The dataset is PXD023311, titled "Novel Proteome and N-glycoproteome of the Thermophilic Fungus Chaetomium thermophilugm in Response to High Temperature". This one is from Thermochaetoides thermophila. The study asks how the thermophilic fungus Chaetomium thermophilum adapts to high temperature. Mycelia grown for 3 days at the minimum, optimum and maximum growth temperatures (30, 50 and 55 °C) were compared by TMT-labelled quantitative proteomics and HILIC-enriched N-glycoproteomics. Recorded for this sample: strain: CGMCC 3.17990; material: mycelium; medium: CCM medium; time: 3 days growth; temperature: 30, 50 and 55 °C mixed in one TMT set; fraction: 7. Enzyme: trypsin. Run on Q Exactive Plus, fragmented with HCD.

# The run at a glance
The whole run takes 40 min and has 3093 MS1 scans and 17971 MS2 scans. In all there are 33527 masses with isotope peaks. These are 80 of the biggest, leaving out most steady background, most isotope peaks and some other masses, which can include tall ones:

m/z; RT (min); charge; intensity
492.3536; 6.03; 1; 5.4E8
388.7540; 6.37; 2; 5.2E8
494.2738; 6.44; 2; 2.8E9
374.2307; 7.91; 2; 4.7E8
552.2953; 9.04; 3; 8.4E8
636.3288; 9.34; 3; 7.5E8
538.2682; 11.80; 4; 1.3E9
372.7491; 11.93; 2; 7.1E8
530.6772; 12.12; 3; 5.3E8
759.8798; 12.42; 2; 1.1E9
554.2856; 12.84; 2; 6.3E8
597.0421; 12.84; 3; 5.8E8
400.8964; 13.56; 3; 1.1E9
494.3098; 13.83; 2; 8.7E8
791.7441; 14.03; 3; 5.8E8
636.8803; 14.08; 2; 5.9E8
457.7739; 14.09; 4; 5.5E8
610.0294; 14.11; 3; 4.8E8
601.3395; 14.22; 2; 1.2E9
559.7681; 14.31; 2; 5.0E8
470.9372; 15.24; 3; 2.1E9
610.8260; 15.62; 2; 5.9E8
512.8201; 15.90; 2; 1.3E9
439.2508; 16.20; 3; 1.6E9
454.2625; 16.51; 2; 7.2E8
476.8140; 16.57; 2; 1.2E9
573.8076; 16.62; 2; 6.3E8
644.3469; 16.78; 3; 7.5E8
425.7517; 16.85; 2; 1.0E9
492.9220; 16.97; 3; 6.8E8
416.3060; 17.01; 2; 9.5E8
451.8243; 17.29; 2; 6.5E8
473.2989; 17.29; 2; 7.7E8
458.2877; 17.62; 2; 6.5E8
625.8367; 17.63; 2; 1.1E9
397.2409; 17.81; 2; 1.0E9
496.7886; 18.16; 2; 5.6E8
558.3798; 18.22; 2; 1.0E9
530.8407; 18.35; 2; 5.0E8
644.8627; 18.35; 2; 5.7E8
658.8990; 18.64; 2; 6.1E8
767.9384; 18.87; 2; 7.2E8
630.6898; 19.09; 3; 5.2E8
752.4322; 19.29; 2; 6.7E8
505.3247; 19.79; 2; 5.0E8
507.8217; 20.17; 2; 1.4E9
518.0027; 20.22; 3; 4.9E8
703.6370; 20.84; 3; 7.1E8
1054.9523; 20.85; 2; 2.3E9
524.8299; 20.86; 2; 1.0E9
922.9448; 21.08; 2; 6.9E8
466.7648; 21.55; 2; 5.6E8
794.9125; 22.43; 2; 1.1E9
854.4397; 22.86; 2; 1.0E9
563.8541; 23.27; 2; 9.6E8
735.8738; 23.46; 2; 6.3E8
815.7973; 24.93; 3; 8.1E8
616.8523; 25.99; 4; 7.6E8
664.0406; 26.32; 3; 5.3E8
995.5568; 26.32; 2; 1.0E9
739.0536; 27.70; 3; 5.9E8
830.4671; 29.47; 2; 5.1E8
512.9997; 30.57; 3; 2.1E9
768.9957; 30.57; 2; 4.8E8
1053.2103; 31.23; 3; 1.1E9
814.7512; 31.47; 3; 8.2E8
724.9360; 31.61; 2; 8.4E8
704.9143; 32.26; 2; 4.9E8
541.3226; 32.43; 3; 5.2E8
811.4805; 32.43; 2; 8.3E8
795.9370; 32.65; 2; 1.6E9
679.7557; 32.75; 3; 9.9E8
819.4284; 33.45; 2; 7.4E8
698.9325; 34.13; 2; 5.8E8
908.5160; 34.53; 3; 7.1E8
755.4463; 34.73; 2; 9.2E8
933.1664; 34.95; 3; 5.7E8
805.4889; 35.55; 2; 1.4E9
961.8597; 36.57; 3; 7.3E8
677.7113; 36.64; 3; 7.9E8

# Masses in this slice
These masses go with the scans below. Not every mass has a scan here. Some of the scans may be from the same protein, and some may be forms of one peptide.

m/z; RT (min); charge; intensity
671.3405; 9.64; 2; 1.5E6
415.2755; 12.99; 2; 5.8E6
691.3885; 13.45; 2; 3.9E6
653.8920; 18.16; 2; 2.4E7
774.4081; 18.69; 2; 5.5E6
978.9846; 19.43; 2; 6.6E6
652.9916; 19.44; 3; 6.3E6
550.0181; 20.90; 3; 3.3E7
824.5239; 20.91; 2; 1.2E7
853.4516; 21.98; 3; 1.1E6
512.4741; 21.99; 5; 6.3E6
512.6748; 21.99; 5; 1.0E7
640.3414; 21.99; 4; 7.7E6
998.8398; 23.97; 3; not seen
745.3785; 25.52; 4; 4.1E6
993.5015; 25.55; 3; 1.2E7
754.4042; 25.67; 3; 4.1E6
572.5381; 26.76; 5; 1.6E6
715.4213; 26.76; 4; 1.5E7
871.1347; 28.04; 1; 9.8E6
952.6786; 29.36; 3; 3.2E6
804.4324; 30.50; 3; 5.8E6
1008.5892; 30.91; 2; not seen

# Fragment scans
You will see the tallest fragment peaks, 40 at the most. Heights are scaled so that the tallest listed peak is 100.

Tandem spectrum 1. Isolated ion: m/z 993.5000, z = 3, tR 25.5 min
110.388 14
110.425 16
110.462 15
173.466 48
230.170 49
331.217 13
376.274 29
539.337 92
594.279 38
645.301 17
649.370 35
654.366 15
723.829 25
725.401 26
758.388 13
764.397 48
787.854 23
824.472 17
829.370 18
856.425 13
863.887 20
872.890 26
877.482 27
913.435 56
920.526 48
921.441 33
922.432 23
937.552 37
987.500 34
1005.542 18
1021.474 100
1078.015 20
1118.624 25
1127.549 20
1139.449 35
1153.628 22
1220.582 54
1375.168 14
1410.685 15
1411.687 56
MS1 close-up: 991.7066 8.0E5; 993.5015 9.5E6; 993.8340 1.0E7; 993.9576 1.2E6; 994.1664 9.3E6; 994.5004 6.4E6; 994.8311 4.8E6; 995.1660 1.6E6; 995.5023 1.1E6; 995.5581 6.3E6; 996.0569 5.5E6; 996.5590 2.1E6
Interpretation: (+229.16)-TGMSC(+57.02)EEDLTK(+229.16)DTDIVADYK(+229.16)
Estimated confidence: strong, 90%
Runners-up: none in contention
Annotation:
intact tag	230.170
b_1	331.217
y_1	376.274
y_2	539.337
y_3	654.366
y_4	725.401
y_5	824.472
b_12(2+)	913.435
y_12(2+)	920.526
y_6	937.552
precursor-18(3+)	987.500
b_14(2+)	1021.474
b_15(2+)	1078.015
b_16(2+)	1127.549
b_8	1139.449
y_8	1153.628
b_18(2+)	1220.582
Probably co-isolated: (+229.16)-EGNDLYHEMQQTSVIQLDGESK(+229.16), charge 3, m/z 993.83; its peaks: b_4 645.301, y_4 649.370, b_5 758.388, y_5 764.397, y_6 877.482, y_7 1005.542, y_8 1118.624

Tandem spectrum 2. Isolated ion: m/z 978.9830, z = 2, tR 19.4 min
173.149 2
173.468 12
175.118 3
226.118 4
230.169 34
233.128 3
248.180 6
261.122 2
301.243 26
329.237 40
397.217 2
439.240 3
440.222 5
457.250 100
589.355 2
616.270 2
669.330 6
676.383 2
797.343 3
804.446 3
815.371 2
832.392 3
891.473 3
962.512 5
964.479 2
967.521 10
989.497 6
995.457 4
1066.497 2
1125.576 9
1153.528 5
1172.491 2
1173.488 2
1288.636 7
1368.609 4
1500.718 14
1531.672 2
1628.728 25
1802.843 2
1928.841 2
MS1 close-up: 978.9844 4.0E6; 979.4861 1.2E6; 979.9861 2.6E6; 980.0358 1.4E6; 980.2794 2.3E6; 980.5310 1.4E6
Interpretation: (+229.16)-VPYSQSAYYPDPQGR
Estimated confidence: very strong, 99%
Runners-up: none in contention
Annotation:
y_1	175.118
internal PQ	226.118
intact tag	230.169
internal PY-28	233.128
internal PY	261.122
a_1	301.243
b_1	329.237
y_4-18	439.240
y_4-17	440.222
y_4	457.250
b_3	589.355
y_6	669.330
b_4	676.383
b_5	804.446
y_7-17	815.371
y_7	832.392
b_6	891.473
b_7	962.512
y_8	995.457
y_9	1066.497
b_8	1125.576
y_10	1153.528
b_9	1288.636
y_12	1368.609
b_11	1500.718
y_13	1531.672
y_14	1628.728

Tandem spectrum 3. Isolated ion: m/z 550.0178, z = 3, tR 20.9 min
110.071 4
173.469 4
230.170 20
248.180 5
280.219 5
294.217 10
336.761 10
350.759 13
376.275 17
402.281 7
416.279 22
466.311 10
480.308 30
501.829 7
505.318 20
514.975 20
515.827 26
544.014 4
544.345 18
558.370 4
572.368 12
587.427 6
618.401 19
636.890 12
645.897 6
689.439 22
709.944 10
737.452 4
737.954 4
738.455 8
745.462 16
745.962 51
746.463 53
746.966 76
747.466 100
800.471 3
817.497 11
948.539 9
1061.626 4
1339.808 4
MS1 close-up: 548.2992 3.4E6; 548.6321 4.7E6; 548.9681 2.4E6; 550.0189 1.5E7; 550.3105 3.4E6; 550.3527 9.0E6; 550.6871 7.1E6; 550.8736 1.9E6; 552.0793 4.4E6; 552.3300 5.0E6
Interpretation: (+229.16)-K(+229.16)IMQALEK(+229.16)
Estimated confidence: very strong, 99%
Runners-up: none in contention
Annotation:
intact tag	230.170
b_1(2+)	294.217
b_2(2+)	350.759
y_1	376.275
b_3(2+)	416.279
b_4(2+)	480.308
y_2	505.318
b_5(2+)	515.827
precursor-18(3+)	544.014
precursor-17(3+)	544.345
b_6(2+)	572.368
b_1	587.427
y_3	618.401
b_7(2+)	636.890
y_4	689.439
y_5-17	800.471
y_5	817.497
y_6	948.539
y_7	1061.626

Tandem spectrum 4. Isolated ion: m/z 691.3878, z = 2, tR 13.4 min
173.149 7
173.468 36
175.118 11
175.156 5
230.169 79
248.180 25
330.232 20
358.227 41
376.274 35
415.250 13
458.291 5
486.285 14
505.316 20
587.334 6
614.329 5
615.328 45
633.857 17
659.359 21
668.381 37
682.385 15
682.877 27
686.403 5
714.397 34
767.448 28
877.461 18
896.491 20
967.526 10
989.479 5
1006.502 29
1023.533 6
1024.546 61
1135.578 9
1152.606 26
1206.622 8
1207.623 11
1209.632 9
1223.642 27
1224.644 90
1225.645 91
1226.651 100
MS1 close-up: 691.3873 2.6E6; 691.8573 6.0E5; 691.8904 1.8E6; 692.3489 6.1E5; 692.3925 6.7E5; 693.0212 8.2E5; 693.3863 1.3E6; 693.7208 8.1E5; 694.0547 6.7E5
Interpretation: (+229.16)-QGAEVYQ(+0.98)K(+229.16)
Estimated confidence: very strong, 99%
Runners-up: none in contention
Annotation:
intact tag	230.169
a_1	330.232
b_1	358.227
y_1	376.274
b_2	415.250
a_3	458.291
b_3	486.285
y_2	505.316
a_4	587.334
b_4	615.328
y_3	668.381
precursor-18(2+)	682.385
precursor-17(2+)	682.877
a_5	686.403
b_5	714.397
y_4	767.448
b_6	877.461
y_5	896.491
y_6	967.526
b_7-17	989.479
b_7	1006.502
y_7	1024.546

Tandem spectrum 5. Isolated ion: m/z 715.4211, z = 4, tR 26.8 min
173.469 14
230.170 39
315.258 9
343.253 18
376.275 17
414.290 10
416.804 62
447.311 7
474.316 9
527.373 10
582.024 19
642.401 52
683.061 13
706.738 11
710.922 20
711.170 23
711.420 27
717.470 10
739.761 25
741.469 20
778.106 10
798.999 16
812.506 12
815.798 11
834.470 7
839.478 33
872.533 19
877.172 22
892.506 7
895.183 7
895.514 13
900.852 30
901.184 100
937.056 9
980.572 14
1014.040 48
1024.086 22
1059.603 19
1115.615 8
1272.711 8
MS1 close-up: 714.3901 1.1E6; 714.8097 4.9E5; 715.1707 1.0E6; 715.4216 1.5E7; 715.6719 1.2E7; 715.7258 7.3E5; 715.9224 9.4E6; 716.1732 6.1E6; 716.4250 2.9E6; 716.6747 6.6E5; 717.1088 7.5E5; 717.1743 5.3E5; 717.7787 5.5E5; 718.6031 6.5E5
Interpretation: (+229.16)-IALDVASSEFYK(+229.16)EDVK(+229.16)K(+229.16)
Estimated confidence: very strong, 99%
Runners-up: none in contention
Annotation:
intact tag	230.170
a_1	315.258
b_1	343.253
y_1	376.275
b_2	414.290
y_3(2+)	416.804
y_4(2+)	474.316
b_3	527.373
y_8(3+)	582.024
b_4	642.401
y_11(3+)	683.061
y_12(3+)	706.738
precursor-18(4+)	710.922
precursor-17(4+)	711.170
precursor-17(4+) 13C	711.420
y_6(2+)	717.470
y_13(3+)	739.761
b_5	741.469
y_14(3+)	778.106
y_7(2+)	798.999
b_6	812.506
y_15(3+)	815.798
y_16(3+)	839.478
y_8(2+)	872.533
y_9(2+)	937.056
y_10(2+)	980.572
b_14(2+)	1014.040
y_11(2+)	1024.086
y_12(2+)	1059.603
b_9	1115.615

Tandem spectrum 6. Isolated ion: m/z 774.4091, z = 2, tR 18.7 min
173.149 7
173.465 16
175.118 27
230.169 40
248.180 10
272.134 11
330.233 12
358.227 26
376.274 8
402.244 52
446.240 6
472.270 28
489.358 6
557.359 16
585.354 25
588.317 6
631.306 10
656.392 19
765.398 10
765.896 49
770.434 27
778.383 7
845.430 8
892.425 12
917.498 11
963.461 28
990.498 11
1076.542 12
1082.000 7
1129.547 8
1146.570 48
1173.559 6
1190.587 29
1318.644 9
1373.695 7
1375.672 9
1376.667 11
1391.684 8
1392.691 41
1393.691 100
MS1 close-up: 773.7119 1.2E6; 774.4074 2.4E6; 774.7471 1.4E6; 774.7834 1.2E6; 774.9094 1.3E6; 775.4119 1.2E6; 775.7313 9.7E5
Interpretation: (+229.16)-QNIANFGGDINR
Estimated confidence: very strong, 99%
Runners-up: none in contention
Annotation:
y_1	175.118
intact tag	230.169
y_2-17	272.134
a_1	330.233
b_1	358.227
y_3	402.244
internal IANF	446.240
b_2	472.270
a_3	557.359
b_3	585.354
b_4	656.392
precursor-18(2+)	765.398
precursor-17(2+)	765.896
b_5	770.434
y_7	778.383
y_8	892.425
b_6	917.498
y_9	963.461
y_10	1076.542
b_9-17	1129.547
b_9	1146.570
y_11-17	1173.559
y_11	1190.587
b_11	1373.695

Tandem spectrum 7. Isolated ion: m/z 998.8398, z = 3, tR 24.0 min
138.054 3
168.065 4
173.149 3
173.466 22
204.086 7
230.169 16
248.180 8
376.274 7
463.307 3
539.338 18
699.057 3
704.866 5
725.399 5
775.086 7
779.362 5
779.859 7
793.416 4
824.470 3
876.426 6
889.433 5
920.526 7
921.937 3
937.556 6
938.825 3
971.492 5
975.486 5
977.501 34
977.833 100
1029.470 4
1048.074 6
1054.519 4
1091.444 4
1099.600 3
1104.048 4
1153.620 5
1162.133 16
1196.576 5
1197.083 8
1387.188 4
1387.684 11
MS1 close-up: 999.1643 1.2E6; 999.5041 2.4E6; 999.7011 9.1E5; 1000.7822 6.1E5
Against scan 1, the neutral mass is about 16.02 Da heavier. The peaks in common include that scan's y_1, y_2, y_4, y_5, y_6, y_8 and y_12(2+). Moved by the same mass, divided by the ion's charge: that scan's b_14(2+) to 1029.470.
Interpretation: (+229.16)-TGM(+15.99)SC(+57.02)EEDLTK(+229.16)DTDIVADYK(+229.16)
Estimated confidence: strong, 90%
Runners-up: none in contention
Annotation:
intact tag	230.169
y_1	376.274
y_2	539.338
y_4	725.399
y_5	824.470
y_12(2+)	920.526
y_6	937.556
precursor-64(3+)	977.501
precursor-64(3+) 13C	977.833
b_14(2+)	1029.470
b_8-64	1091.444
y_8	1153.620

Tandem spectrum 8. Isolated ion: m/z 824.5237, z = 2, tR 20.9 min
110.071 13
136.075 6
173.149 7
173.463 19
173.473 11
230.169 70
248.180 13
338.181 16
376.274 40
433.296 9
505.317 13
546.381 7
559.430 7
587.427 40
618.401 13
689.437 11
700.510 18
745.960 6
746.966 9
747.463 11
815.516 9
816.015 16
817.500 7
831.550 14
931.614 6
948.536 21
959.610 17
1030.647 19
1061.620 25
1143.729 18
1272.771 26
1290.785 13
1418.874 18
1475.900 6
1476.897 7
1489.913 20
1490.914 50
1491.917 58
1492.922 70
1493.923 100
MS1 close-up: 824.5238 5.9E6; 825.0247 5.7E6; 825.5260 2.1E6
Same neutral mass as scan 3, at another charge and at about the same time. Shared peaks include that scan's b_1, y_1, y_2, y_3, y_4, y_5, y_6 and y_7.
Interpretation: (+229.16)-K(+229.16)IMQALEK(+229.16)
Estimated confidence: very strong, 99%
Runners-up: none in contention
Annotation:
intact tag	230.169
y_1	376.274
y_2	505.317
a_1	559.430
b_1	587.427
y_3	618.401
y_4	689.437
b_2	700.510
precursor-18(2+)	815.516
precursor-17(2+)	816.015
y_5	817.500
b_3	831.550
a_4	931.614
y_6	948.536
b_4	959.610
b_5	1030.647
y_7	1061.620
b_6	1143.729
b_7	1272.771

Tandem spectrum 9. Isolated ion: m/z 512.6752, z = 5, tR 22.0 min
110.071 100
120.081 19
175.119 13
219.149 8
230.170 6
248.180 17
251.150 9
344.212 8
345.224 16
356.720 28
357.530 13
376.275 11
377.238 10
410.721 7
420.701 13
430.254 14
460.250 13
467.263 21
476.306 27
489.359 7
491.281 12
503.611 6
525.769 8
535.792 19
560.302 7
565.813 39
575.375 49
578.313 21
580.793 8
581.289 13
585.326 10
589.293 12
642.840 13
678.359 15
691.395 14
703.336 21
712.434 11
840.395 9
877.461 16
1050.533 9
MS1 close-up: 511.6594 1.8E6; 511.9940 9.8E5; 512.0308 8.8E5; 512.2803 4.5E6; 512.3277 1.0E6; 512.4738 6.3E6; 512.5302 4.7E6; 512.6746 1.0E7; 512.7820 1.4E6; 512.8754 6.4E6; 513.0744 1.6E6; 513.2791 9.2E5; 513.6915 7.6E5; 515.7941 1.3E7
Interpretation: (+229.16)-FVVHFVGDLHQPLHNEDVAR at M+1
Estimated confidence: very strong, 99%
Runners-up: none in contention
Annotation:
imm(H)	110.071
imm(F)	120.081
y_1	175.119
intact tag	230.170
internal LH	251.150
y_3	345.224
b_4(2+)	356.720
b_1	377.238
y_7(2+)	420.701
b_5(2+)	430.254
y_4	460.250
b_2	476.306
b_11(3+)	503.611
y_9(2+)	525.769
b_8(2+)	565.813
b_3	575.375
y_10-18(2+)	580.793
y_10-17(2+)	581.289
y_5	589.293
y_6	703.336
b_4	712.434
y_7	840.395
y_9	1050.533

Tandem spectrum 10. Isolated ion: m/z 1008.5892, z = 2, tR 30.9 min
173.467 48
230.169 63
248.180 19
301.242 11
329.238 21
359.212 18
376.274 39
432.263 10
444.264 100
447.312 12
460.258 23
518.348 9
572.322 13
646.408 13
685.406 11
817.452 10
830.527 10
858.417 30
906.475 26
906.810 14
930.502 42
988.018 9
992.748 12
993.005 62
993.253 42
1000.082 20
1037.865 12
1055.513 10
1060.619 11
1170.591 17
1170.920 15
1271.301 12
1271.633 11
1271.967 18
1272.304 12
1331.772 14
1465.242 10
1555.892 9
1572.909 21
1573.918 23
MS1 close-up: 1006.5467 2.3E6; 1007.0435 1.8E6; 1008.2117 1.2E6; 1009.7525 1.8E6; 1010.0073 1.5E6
Interpretation: (+229.16)-VN(+0.98)QIGTLTEAIQAAK(+229.16)
Estimated confidence: very strong, 99%
Runners-up: none in contention
Annotation:
intact tag	230.169
a_1	301.242
b_1	329.238
y_1	376.274
b_2	444.264
y_2	447.312
y_3	518.348
b_3	572.322
y_4	646.408
b_4	685.406
y_6	830.527
precursor-17(2+)	1000.082
y_8	1060.619
y_11	1331.772
y_13-17	1555.892
y_13	1572.909
y_13 13C	1573.918

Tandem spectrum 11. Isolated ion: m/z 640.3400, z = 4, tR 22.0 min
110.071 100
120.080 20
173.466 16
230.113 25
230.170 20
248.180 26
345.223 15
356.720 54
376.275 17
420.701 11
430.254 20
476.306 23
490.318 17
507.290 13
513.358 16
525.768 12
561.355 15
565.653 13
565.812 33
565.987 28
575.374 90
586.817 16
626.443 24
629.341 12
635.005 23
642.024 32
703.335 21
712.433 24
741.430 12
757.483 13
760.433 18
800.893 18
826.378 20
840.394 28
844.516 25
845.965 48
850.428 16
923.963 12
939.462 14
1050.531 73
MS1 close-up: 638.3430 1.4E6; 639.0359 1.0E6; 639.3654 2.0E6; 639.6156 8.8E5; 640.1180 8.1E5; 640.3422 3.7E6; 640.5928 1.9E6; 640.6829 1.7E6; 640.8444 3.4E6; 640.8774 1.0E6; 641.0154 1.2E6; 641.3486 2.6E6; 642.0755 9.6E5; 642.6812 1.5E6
Interpretation: (+229.16)-FVVHFVGDLHQPLHNEDVAR
Estimated confidence: very strong, 99%
Runners-up: none in contention
Annotation:
imm(H)	110.071
imm(F)	120.080
intact tag	230.170
y_3	345.223
b_4(2+)	356.720
y_7(2+)	420.701
b_5(2+)	430.254
b_2	476.306
y_9(2+)	525.768
b_8(2+)	565.812
b_3	575.374
y_6	703.335
b_4	712.433
y_14(2+)	800.893
y_7	840.394
y_15(2+)	850.428
y_16(2+)	923.963
y_9	1050.531

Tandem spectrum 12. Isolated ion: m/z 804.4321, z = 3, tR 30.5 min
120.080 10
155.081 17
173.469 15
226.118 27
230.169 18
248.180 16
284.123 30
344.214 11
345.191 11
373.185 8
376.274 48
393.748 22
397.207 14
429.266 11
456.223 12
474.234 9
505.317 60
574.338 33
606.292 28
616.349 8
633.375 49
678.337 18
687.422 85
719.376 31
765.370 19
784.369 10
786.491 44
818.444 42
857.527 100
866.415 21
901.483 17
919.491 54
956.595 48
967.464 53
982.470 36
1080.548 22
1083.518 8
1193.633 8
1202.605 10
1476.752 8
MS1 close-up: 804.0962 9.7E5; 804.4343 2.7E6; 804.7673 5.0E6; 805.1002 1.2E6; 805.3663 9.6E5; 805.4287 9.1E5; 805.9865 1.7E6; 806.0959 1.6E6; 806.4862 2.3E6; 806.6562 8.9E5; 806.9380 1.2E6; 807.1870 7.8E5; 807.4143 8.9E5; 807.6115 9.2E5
Interpretation: (+229.16)-GTSVLVAVPGAFTPTC(+47.98)QEK(+229.16)
Estimated confidence: strong, 90%
Runners-up: none in contention
Annotation:
imm(F)	120.080
internal PG	155.081
internal PGA	226.118
intact tag	230.169
internal PGAF	373.185
y_1	376.274
internal PGAFT	474.234
y_2	505.317
b_4	574.338
y_3-17	616.349
y_3	633.375
b_5	687.422
y_4	784.369
b_6	786.491
b_7	857.527
b_8	956.595
y_6	982.470
y_7	1083.518

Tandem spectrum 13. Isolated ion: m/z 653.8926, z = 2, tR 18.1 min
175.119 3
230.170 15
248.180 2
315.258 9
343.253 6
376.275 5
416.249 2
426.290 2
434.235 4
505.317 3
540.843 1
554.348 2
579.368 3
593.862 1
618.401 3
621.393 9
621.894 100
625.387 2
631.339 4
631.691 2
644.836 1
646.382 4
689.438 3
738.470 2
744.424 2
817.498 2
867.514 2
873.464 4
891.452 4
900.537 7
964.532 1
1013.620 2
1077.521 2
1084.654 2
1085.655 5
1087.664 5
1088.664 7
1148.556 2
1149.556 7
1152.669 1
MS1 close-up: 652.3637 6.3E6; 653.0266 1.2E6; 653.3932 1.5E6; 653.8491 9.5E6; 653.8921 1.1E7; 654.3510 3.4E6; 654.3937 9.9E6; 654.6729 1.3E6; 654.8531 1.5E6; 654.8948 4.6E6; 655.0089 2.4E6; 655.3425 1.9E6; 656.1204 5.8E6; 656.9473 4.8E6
Compared with scan 3, this peptide measures about 341.26 Da lighter. Shared peaks include that scan's y_1, y_2, y_3, y_4 and y_5.
Interpretation: (+229.16)-IM(+15.99)QALEK(+229.16)
Estimated confidence: strong, 90%
Runners-up: none in contention
Annotation:
intact tag	230.170
a_1	315.258
b_1	343.253
y_1	376.275
b_2-64	426.290
y_2	505.317
b_3-64	554.348
y_3	618.401
precursor-64(2+)	621.894
b_4-64	625.387
y_4	689.438
b_5-64	738.470
y_5	817.498
b_6-64	867.514
y_6-64	900.537
y_6	964.532
Probably co-isolated: (+229.16)-WSQIETGTR, charge 2, m/z 653.85; its peaks: y_1 175.119, y_4 434.235, b_3 631.339, b_4 744.424, b_5 873.464, y_8 891.452

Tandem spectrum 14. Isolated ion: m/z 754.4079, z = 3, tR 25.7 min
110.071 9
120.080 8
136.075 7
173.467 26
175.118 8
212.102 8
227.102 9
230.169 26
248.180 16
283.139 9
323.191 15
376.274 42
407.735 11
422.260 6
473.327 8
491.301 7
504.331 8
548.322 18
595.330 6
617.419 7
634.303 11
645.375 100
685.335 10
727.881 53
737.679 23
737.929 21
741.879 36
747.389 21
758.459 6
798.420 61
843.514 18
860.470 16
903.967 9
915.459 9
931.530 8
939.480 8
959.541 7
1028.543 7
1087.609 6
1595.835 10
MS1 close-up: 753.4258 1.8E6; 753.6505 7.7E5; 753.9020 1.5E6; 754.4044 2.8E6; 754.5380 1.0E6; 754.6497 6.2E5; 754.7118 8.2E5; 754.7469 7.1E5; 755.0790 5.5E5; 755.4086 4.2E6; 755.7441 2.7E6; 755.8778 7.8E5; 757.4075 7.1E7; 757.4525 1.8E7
Interpretation: (+229.16)-SADMIIVTNEDPELQK(+229.16)
Estimated confidence: very strong, 98%
Runners-up: none in contention
Annotation:
intact tag	230.169
y_1	376.274
y_5(2+)	422.260
y_2	504.331
y_3	617.419
b_4	634.303
b_5	747.389
y_5	843.514
b_6	860.470
b_7	959.541

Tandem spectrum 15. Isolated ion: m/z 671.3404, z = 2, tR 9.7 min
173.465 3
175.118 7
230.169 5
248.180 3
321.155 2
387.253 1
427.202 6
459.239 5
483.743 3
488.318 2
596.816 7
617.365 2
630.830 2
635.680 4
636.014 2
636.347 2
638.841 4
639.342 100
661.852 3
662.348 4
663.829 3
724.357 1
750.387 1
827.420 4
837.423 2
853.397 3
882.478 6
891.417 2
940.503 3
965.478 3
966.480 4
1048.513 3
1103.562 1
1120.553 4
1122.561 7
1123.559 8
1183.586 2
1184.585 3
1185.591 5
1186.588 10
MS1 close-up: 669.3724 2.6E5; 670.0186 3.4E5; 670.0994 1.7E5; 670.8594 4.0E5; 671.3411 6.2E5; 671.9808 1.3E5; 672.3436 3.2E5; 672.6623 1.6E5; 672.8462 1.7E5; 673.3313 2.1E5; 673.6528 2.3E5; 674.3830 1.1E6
Interpretation: (+229.16)-M(+15.99)QSNANIYR
Estimated confidence: strong, 90%
Runners-up: none in contention
Annotation:
y_1	175.118
intact tag	230.169
y_2-17	321.155
y_5	636.347
precursor-64(2+)	639.342
y_6	750.387
b_6-64	827.420
y_7	837.423
b_6	891.417
b_7-64	940.503
y_8	965.478
y_8 13C	966.480
b_8-64	1103.562

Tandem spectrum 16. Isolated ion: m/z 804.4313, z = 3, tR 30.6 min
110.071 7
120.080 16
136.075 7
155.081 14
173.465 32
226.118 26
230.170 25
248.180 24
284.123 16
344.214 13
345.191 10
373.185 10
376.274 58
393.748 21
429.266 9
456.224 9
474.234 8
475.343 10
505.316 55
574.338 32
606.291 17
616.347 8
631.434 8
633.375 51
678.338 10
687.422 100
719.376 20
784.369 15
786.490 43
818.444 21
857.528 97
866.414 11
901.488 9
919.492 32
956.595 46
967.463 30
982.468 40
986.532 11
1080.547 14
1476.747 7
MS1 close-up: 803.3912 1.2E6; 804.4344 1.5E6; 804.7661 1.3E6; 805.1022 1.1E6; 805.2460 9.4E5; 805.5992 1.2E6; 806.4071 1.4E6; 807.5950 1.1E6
The same precursor as scan 12 and at about the same time. The peaks in common include scan 12's b_6, b_7, b_8, y_1, y_2, y_3, y_4 and y_6.
Interpretation: (+229.16)-GTSVLVAVPGAFTPTC(+47.98)QEK(+229.16)
Estimated confidence: strong, 90%
Runners-up: none in contention
Annotation:
imm(F)	120.080
internal PG	155.081
internal PGA	226.118
intact tag	230.170
internal PGAF	373.185
y_1	376.274
internal PGAFT	474.234
y_2	505.316
b_4	574.338
y_3-17	616.347
y_3	633.375
b_5	687.422
y_4	784.369
b_6	786.490
b_7	857.528
b_8	956.595
y_6	982.468

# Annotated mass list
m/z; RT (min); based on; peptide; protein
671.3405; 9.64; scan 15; (+229.16)-M(+15.99)QSNANIYR; RNA polymerase II-like protein (G0SCK0)
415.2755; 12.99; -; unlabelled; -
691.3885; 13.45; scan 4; (+229.16)-QGAEVYQ(+0.98)K(+229.16); Enolase (G0SGR6)
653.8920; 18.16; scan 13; (+229.16)-IM(+15.99)QALEK(+229.16); 40S ribosomal protein S19-like protein (G0SFK8)
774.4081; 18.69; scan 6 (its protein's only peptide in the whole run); (+229.16)-QNIANFGGDINR; Carboxylic ester hydrolase (G0S3Z0) (rests on one peptide)
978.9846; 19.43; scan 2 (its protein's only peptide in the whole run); (+229.16)-VPYSQSAYYPDPQGR; SH3b domain-containing protein (G0SG36) (rests on one peptide)
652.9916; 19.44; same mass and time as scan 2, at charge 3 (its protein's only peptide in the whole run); (+229.16)-VPYSQSAYYPDPQGR; SH3b domain-containing protein (G0SG36) (rests on one peptide)
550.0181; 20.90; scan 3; (+229.16)-K(+229.16)IMQALEK(+229.16); 40S ribosomal protein S19-like protein (G0SFK8)
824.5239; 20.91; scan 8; (+229.16)-K(+229.16)IMQALEK(+229.16); 40S ribosomal protein S19-like protein (G0SFK8)
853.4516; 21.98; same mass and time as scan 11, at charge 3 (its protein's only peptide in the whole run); (+229.16)-FVVHFVGDLHQPLHNEDVAR; Nuclease S1-like protein (G0S1K5) (rests on one peptide)
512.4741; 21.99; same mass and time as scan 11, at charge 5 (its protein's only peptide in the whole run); (+229.16)-FVVHFVGDLHQPLHNEDVAR; Nuclease S1-like protein (G0S1K5) (rests on one peptide)
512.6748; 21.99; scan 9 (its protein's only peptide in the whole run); (+229.16)-FVVHFVGDLHQPLHNEDVAR at M+1; Nuclease S1-like protein (G0S1K5) (rests on one peptide)
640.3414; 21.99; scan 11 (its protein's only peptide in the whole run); (+229.16)-FVVHFVGDLHQPLHNEDVAR; Nuclease S1-like protein (G0S1K5) (rests on one peptide)
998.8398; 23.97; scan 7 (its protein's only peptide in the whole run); (+229.16)-TGM(+15.99)SC(+57.02)EEDLTK(+229.16)DTDIVADYK(+229.16); Ceramide very long chain fatty acid hydroxylase (G0RYJ8) (rests on one peptide)
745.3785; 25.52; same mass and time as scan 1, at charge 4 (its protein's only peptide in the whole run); (+229.16)-TGMSC(+57.02)EEDLTK(+229.16)DTDIVADYK(+229.16); Ceramide very long chain fatty acid hydroxylase (G0RYJ8) (rests on one peptide)
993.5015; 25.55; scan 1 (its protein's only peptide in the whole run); (+229.16)-TGMSC(+57.02)EEDLTK(+229.16)DTDIVADYK(+229.16); Ceramide very long chain fatty acid hydroxylase (G0RYJ8) (rests on one peptide)
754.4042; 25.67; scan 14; (+229.16)-SADMIIVTNEDPELQK(+229.16); RNA polymerase II-like protein (G0SCK0)
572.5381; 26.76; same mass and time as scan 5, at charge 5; (+229.16)-IALDVASSEFYK(+229.16)EDVK(+229.16)K(+229.16); Enolase (G0SGR6)
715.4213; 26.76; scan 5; (+229.16)-IALDVASSEFYK(+229.16)EDVK(+229.16)K(+229.16); Enolase (G0SGR6)
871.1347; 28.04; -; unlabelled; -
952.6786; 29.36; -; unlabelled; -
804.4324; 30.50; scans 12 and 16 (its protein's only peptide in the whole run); (+229.16)-GTSVLVAVPGAFTPTC(+47.98)QEK(+229.16); AHP1 (rests on one peptide)
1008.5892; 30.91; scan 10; (+229.16)-VN(+0.98)QIGTLTEAIQAAK(+229.16); Enolase (G0SGR6)

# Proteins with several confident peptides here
- Scans 3, 8 and 13: 2 peptides of 40S ribosomal protein S19-like protein (CTHT_0071200, G0SFK8, Chaetomium thermophilum). These scans cover residues 103-110 of its 153 residues.
- Scans 4, 5 and 10: 3 peptides of Enolase (CTHT_0067300, G0SGR6, Chaetomium thermophilum). These scans cover residues 185-192, 243-259 and 348-362 of its 438 residues.
- Scans 14 and 15: 2 peptides of RNA polymerase II-like protein (CTHT_0057510, G0SCK0, Chaetomium thermophilum). These scans cover residues 139-147 and 235-250 of its 419 residues.